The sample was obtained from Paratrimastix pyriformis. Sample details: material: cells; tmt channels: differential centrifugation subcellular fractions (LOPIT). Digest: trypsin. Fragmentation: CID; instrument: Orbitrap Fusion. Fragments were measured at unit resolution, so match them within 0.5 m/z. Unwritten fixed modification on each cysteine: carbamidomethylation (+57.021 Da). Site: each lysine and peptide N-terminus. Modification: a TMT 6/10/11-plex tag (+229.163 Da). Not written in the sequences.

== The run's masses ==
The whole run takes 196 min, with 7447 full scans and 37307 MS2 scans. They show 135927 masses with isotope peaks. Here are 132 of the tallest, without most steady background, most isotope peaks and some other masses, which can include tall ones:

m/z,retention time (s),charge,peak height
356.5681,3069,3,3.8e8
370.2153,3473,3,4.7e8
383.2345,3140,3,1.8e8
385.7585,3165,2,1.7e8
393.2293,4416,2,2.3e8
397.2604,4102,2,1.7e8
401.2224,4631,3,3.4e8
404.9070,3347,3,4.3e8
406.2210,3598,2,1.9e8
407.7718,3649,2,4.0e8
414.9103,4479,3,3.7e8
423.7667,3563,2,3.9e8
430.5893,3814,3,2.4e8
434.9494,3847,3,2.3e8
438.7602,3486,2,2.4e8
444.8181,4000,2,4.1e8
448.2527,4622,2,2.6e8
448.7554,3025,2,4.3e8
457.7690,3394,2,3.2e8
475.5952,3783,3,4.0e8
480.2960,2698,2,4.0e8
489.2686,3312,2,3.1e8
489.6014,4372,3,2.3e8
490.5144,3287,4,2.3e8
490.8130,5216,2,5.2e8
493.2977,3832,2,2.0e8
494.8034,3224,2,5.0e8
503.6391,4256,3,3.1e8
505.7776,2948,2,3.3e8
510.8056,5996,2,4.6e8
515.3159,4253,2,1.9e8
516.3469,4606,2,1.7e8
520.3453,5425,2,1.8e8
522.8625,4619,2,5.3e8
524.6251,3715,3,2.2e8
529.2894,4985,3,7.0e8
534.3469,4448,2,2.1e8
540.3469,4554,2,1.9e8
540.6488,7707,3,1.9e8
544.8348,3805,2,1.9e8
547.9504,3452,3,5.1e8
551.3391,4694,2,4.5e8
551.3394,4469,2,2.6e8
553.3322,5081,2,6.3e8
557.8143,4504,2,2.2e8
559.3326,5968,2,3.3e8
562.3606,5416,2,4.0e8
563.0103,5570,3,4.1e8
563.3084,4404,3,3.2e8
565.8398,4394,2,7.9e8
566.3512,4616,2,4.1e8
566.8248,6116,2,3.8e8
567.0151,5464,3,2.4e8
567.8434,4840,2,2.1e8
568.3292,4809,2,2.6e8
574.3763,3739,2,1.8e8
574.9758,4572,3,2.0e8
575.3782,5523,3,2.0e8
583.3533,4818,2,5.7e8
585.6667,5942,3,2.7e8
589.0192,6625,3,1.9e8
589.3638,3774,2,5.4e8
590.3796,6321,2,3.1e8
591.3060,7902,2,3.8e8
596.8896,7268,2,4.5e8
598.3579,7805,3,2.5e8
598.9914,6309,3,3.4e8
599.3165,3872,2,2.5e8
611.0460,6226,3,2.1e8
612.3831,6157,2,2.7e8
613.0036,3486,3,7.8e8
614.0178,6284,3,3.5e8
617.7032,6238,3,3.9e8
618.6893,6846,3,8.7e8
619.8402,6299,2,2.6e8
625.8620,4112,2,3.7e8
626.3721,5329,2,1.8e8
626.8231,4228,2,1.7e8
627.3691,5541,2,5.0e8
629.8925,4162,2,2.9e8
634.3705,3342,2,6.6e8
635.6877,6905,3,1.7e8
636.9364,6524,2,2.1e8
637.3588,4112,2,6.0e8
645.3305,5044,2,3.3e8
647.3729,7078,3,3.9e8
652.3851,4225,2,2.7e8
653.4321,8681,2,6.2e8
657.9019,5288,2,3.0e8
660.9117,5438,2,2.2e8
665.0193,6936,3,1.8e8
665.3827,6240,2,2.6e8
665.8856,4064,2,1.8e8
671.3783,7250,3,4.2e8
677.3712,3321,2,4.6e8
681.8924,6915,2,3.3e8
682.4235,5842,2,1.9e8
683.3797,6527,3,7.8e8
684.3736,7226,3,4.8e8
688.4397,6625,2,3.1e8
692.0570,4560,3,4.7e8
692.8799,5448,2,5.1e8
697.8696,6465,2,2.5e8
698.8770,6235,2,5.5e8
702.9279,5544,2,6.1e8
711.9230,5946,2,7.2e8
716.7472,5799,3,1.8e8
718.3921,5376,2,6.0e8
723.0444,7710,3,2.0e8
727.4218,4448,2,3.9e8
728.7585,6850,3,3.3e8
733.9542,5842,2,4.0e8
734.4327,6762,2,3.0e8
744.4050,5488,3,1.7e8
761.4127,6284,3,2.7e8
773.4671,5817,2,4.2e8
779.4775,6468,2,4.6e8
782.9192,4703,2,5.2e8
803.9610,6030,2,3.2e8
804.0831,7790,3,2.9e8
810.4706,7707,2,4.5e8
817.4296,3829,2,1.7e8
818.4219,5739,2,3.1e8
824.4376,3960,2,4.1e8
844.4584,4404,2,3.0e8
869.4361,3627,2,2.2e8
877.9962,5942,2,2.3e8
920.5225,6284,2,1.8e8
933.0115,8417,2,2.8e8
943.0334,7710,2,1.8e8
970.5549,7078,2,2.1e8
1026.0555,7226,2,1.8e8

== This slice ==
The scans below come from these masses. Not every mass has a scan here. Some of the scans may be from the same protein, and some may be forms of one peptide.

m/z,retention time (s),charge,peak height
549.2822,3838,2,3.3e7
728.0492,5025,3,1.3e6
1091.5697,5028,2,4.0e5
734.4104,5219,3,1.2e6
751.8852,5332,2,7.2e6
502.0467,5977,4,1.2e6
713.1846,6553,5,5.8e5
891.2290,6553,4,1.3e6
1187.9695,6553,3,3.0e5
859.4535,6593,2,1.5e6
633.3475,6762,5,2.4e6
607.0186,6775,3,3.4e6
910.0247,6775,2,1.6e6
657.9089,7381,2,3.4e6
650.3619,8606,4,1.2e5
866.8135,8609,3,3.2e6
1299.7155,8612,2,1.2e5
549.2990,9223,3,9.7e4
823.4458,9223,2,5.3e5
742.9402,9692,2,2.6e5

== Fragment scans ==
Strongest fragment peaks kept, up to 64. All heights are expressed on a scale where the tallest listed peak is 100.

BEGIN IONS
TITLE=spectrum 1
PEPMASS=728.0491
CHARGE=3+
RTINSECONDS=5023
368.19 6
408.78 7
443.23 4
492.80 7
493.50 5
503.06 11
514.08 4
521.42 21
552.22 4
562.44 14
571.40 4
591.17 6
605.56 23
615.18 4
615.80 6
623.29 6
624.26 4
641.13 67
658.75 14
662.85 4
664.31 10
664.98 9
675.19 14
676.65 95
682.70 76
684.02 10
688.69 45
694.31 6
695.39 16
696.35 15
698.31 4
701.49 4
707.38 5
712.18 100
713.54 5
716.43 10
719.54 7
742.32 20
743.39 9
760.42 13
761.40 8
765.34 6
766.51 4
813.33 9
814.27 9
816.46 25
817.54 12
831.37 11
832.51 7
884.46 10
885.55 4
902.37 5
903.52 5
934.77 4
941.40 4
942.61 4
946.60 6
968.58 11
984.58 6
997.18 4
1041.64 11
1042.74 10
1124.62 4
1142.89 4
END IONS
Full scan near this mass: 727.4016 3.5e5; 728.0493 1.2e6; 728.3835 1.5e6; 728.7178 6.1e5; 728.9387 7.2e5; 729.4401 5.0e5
Top hit: SAAAQASPAGPAAAAPAASAATAT (strong)
Peak assignments:
521.42,y6
605.56,b12^2
641.13,b13^2
676.65,b14^2
712.18,b15^2
760.42,y9
761.40,y9+i
816.46,b7
817.54,b7+i
831.37,y10 or b18^2
884.46,y11-H2O
885.55,y11-H2O+i
902.37,y11
984.58,b9
1041.64,b10

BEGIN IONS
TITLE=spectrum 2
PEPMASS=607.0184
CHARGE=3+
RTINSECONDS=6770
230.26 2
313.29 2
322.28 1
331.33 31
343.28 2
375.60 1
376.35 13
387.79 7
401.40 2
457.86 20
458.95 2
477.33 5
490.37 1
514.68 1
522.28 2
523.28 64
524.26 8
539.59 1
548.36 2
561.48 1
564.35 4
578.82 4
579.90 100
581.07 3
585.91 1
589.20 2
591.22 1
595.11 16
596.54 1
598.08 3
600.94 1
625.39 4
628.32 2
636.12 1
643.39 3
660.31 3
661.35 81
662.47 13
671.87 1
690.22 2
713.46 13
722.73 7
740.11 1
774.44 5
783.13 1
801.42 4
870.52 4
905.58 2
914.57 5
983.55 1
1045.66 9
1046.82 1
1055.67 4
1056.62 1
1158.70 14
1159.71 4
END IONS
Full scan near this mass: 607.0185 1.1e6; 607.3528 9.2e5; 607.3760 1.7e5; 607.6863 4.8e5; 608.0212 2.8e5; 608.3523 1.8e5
Top hit: SGQIADIMLPSTK (very strong)
Peak assignments:
331.33,y4^2
376.35,y1
387.79,y5^2
457.86,b7^2
477.33,y2
523.28,b8^2
564.35,y3
579.90,b9^2
643.39,y4-H2O
661.35,y4
662.47,y4+i
713.46,b12-H2O^2
774.44,y5
801.42,b6
905.58,y6
914.57,b7
1045.66,b8
1046.82,b8+i
1158.70,b9
1159.71,b9+i

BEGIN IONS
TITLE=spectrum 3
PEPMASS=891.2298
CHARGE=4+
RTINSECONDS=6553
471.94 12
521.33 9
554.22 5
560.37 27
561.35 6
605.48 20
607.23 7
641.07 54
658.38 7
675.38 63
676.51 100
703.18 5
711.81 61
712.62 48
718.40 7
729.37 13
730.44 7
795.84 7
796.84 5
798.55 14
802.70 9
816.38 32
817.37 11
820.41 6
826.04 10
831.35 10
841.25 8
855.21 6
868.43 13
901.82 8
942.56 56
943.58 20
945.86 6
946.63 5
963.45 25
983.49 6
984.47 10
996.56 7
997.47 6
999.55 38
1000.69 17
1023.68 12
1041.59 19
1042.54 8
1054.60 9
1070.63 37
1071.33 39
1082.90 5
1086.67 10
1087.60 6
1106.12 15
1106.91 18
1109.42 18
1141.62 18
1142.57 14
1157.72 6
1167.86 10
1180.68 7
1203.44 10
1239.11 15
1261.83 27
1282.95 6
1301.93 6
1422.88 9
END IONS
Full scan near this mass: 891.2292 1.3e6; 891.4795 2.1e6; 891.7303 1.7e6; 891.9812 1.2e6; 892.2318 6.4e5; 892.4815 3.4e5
Compared with scan 1, the neutral mass is about 1379.76 Da heavier. The peaks in common include scan 1's b7, b9, b10, b12^2, b13^2 and b14^2.
Top hit: SAAAQASPAGPAAAAPAASAATATAVAASGPAVDPSK (strong)
Peak assignments:
471.94,y7^2
521.33,b10^2
560.37,y3
561.35,y3+i
605.48,b12^2
641.07,b13^2
675.38,y4
676.51,b14^2
729.37,b6
730.44,b6+i
816.38,b7
817.37,b7+i
831.35,b18^2
942.56,y7
943.58,y7+i
984.47,b9
996.56,b22^2
999.55,y8
1000.69,y8+i
1041.59,b10
1042.54,b10+i
1070.63,y22^2
1086.67,y9
1087.60,y9+i
1106.12,y23^2
1141.62,y24^2
1157.72,y10
1167.86,b26^2
1239.11,b28^2
1422.88,b15

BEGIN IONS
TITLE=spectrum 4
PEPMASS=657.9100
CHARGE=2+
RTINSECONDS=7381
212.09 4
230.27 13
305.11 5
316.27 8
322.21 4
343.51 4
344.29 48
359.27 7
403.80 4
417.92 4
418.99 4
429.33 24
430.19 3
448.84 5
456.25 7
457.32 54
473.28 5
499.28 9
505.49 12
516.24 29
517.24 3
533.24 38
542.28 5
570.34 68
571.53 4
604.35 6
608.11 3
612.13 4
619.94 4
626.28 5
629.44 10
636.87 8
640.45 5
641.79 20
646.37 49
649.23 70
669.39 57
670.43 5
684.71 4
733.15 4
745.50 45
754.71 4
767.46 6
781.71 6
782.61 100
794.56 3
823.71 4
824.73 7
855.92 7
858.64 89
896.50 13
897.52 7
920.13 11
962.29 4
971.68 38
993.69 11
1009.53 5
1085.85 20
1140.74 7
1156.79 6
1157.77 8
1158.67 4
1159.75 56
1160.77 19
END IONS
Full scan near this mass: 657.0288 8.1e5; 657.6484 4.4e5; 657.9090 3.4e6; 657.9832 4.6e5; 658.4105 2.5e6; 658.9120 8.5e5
Top hit: NILVLPNFR (very strong)
Peak assignments:
316.27,a1
322.21,y2
344.29,b1
429.33,a2
457.32,b2
516.24,y4-NH3
517.24,y4-NH3+i
533.24,y4
570.34,b3
571.53,b3+i
629.44,y5-NH3
646.37,y5
649.23,parent-H2O^2
669.39,b4
670.43,b4+i
745.50,y6
782.61,b5
858.64,y7
971.68,y8
993.69,b7
1140.74,b8

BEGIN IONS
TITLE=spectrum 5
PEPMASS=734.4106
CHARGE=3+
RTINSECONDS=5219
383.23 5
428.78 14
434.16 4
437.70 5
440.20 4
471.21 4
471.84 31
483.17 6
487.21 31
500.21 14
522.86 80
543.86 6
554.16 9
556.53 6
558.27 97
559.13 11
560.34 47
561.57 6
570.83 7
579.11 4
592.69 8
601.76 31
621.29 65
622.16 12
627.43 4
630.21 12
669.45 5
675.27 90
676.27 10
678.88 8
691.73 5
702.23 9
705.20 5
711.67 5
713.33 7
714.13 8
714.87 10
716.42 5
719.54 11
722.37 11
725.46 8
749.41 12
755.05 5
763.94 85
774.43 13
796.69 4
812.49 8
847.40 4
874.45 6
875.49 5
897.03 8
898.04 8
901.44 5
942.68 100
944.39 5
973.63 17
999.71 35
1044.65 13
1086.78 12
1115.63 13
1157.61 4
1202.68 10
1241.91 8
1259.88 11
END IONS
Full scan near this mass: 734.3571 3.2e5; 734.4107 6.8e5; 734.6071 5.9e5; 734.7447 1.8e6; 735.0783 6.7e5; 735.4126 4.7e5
Relative to scan 3, this peptide measures about 1360.68 Da lighter. Recurring here: that scan's y3, y4, y7, y7^2, y8, y9 and y10.
Top hit: ASAATATAVAASGPAVDPSK (very strong)
Peak assignments:
471.84,y7^2
522.86,b10^2
543.86,y9^2
558.27,b11^2
560.34,y3
601.76,b12^2
621.29,b13-H2O^2
630.21,b13^2
675.27,y4
676.27,y4+i
678.88,b14^2
702.23,b6
714.87,b15^2
755.05,b16-H2O^2
763.94,b16^2
774.43,y5
812.49,b17-H2O^2
874.45,b8
942.68,y7
973.63,b9
999.71,y8
1044.65,b10
1086.78,y9
1115.63,b11
1157.61,y10
1202.68,b12
1259.88,b13

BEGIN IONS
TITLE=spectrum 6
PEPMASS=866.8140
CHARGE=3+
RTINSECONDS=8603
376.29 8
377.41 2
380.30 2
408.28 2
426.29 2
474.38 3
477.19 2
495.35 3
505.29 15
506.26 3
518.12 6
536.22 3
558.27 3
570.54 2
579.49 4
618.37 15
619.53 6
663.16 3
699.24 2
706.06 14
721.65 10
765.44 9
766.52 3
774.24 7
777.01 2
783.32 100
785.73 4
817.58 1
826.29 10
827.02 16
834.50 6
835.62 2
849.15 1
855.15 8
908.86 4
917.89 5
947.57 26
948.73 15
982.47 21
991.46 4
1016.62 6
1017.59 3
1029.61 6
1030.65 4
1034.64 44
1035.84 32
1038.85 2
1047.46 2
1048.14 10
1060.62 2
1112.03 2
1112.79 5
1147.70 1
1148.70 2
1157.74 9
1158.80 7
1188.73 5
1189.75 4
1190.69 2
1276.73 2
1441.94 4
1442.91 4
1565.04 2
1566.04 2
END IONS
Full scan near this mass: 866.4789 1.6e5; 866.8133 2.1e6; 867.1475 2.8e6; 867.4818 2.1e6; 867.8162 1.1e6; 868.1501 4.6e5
Top hit: SLQFEISPGPGVQYTFIEK (very strong)
Peak assignments:
376.29,y1
377.41,y1+i
505.29,y2
506.26,y2+i
558.27,b3
579.49,y7^2
618.37,y3
619.53,y3+i
706.06,y10^2
721.65,b12^2
765.44,y4
766.52,y4+i
783.32,y12^2
785.73,b13^2
826.29,y13^2
834.50,b5
835.62,b5+i
947.57,b6 or y15^2
982.47,b16-H2O^2 or b16-NH3^2
1016.62,b7-H2O
1029.61,y6
1030.65,y6+i
1034.64,b7
1157.74,y7
1158.80,y7+i
1188.73,b9
1189.75,b9+i
1441.94,b12
1442.91,b12+i

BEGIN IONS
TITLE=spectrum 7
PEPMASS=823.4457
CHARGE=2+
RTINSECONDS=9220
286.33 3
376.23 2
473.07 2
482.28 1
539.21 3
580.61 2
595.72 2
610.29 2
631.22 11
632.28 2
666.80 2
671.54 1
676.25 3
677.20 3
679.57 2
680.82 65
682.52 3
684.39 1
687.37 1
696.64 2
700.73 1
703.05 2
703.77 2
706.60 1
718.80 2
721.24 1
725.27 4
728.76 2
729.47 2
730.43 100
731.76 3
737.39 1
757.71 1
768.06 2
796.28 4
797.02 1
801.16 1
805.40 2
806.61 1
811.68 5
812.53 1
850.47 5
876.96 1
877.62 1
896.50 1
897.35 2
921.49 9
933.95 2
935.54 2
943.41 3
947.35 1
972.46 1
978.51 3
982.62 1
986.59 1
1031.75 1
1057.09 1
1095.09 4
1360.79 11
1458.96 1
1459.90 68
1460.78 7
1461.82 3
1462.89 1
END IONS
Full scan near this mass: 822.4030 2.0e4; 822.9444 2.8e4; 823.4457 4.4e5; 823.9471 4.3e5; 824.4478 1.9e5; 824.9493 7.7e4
Top hit: LSMAAFAGPDAVVPA (very strong)
Peak assignments:
286.33,y3
725.27,y8
796.28,y9
850.47,b6
921.49,b7
943.41,y10
978.51,b8
1360.79,b12
1459.90,b13
1460.78,b13+i

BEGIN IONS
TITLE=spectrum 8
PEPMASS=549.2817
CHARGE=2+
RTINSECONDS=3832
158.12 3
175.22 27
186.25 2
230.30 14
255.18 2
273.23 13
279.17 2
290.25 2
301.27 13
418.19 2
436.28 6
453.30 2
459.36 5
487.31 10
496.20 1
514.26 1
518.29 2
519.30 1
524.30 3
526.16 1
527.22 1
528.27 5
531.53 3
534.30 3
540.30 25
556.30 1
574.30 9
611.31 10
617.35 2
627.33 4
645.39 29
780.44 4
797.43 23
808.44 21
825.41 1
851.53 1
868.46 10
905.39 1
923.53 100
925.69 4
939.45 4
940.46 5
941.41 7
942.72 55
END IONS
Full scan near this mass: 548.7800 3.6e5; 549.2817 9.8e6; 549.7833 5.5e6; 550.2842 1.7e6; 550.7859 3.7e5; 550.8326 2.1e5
Top hit: AWSAYDR (very strong)
Peak assignments:
158.12,y1-NH3
175.22,y1
273.23,a1
301.27,b1
436.28,y3-NH3
459.36,a2
487.31,b2
524.30,y4
540.30,parent-H2O^2
556.30,b3-H2O
574.30,b3
611.31,y5
617.35,a4
627.33,b4-H2O
645.39,b4
797.43,y6
808.44,b5
923.53,b6

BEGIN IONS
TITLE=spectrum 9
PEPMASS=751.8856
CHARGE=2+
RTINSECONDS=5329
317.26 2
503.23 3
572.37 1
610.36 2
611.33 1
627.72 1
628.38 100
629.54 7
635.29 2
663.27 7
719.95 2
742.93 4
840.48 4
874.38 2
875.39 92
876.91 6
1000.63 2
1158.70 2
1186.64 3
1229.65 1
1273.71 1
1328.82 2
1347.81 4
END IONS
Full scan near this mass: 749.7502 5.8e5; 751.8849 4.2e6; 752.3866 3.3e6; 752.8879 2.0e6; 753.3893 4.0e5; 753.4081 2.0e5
Top hit: SWCPDPSVAVR (very strong)
Peak assignments:
317.26,b1
503.23,b2
610.36,y6-H2O
628.38,y6
629.54,y6+i
663.27,b3
742.93,parent-H2O^2
840.48,y8
875.39,b5
1000.63,y9
1158.70,b8
1186.64,y10
1229.65,b9
1328.82,b10

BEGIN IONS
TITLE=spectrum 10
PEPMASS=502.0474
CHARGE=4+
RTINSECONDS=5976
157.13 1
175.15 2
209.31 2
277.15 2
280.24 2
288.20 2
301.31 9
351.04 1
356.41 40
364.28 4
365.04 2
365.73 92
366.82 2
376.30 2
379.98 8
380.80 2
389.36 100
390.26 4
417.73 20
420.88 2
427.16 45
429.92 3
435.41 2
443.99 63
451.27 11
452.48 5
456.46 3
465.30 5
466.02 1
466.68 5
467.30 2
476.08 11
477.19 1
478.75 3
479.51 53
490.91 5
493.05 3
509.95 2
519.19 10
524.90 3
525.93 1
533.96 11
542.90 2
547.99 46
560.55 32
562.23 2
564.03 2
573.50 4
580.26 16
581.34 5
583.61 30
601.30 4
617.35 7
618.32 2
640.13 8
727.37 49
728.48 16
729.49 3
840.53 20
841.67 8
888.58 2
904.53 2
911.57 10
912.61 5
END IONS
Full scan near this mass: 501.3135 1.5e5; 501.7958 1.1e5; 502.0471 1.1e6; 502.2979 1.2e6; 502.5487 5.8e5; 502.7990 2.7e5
Top hit: KGIEAHALFEYLR (very strong)
Peak assignments:
175.15,y1
288.20,y2
364.28,y5^2
365.73,b6^3
389.36,b7^3
427.16,b8^3
443.99,b4^2
451.27,y3
456.46,y7^2
476.08,b9^3
479.51,b5^2
519.19,b10^3
524.90,y8^2
547.99,b6^2
560.55,y9^2
580.26,y4
581.34,y4+i
583.61,b7^2
640.13,b8^2
727.37,y5
728.48,y5+i
840.53,y6
841.67,y6+i
911.57,y7
912.61,y7+i

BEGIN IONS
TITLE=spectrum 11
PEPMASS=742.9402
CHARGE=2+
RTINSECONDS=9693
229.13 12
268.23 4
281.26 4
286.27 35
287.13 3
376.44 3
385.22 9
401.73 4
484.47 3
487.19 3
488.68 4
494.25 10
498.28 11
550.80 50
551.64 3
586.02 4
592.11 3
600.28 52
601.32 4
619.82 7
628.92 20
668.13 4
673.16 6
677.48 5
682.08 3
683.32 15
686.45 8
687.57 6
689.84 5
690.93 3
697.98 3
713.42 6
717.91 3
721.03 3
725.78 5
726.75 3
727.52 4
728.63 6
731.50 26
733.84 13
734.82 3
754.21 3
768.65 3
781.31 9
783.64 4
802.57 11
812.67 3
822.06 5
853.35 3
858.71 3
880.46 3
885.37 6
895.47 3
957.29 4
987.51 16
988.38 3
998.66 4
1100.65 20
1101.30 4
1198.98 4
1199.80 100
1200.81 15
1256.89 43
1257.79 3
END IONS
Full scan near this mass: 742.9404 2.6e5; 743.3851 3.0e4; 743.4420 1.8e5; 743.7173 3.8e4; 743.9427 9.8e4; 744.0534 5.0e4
Top hit: GSLLMAGQLVGPL (very strong)
Peak assignments:
229.13,y2
268.23,y3-H2O
286.27,y3
385.22,y4
487.19,b3
498.28,y5
600.28,b4
601.32,b4+i
683.32,y7
713.42,b5-H2O
731.50,b5
733.84,parent-H2O^2
802.57,b6
885.37,y9
987.51,b8
988.38,b8+i
998.66,y10
1100.65,b9
1199.80,b10
1200.81,b10+i
1256.89,b11
1257.79,b11+i

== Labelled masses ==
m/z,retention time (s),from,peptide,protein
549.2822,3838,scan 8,AWSAYDR,E3 ubiquitin-protein ligase HERC2 (A0ABQ8UH86)
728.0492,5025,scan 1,SAAAQASPAGPAAAAPAASAATAT,E3 ubiquitin-protein ligase HERC2 (A0ABQ8UH86)
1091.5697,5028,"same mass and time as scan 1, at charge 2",SAAAQASPAGPAAAAPAASAATAT,E3 ubiquitin-protein ligase HERC2 (A0ABQ8UH86)
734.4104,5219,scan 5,ASAATATAVAASGPAVDPSK,E3 ubiquitin-protein ligase HERC2 (A0ABQ8UH86)
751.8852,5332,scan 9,SWCPDPSVAVR,E3 ubiquitin-protein ligase HERC2 (A0ABQ8UH86)
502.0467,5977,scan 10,KGIEAHALFEYLR,E3 ubiquitin-protein ligase HERC2 (A0ABQ8UH86)
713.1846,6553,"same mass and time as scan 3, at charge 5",SAAAQASPAGPAAAAPAASAATATAVAASGPAVDPSK,E3 ubiquitin-protein ligase HERC2 (A0ABQ8UH86)
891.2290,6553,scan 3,SAAAQASPAGPAAAAPAASAATATAVAASGPAVDPSK,E3 ubiquitin-protein ligase HERC2 (A0ABQ8UH86)
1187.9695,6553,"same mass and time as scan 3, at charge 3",SAAAQASPAGPAAAAPAASAATATAVAASGPAVDPSK,E3 ubiquitin-protein ligase HERC2 (A0ABQ8UH86)
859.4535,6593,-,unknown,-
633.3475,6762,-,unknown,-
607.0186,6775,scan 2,SGQIADIMLPSTK,E3 ubiquitin-protein ligase HERC2 (A0ABQ8UH86)
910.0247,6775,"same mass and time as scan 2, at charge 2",SGQIADIMLPSTK,E3 ubiquitin-protein ligase HERC2 (A0ABQ8UH86)
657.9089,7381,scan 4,NILVLPNFR,E3 ubiquitin-protein ligase HERC2 (A0ABQ8UH86)
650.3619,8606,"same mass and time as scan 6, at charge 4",SLQFEISPGPGVQYTFIEK,E3 ubiquitin-protein ligase HERC2 (A0ABQ8UH86)
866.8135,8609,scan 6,SLQFEISPGPGVQYTFIEK,E3 ubiquitin-protein ligase HERC2 (A0ABQ8UH86)
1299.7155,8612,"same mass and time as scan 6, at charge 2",SLQFEISPGPGVQYTFIEK,E3 ubiquitin-protein ligase HERC2 (A0ABQ8UH86)
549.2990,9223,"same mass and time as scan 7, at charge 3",LSMAAFAGPDAVVPA,E3 ubiquitin-protein ligase HERC2 (A0ABQ8UH86)
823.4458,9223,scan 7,LSMAAFAGPDAVVPA,E3 ubiquitin-protein ligase HERC2 (A0ABQ8UH86)
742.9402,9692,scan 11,GSLLMAGQLVGPL,E3 ubiquitin-protein ligase HERC2 (A0ABQ8UH86)

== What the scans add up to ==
- Scans 1, 2, 3, 4, 5, 6, 7, 8, 9, 10 and 11: 11 peptides of E3 ubiquitin-protein ligase HERC2 (PAPYR_6903, A0ABQ8UH86). These scans cover residues 53-71, 86-92, 106-114, 132-157, 364-376, 378-414, 512-524 and 588-600 of its 4214 residues.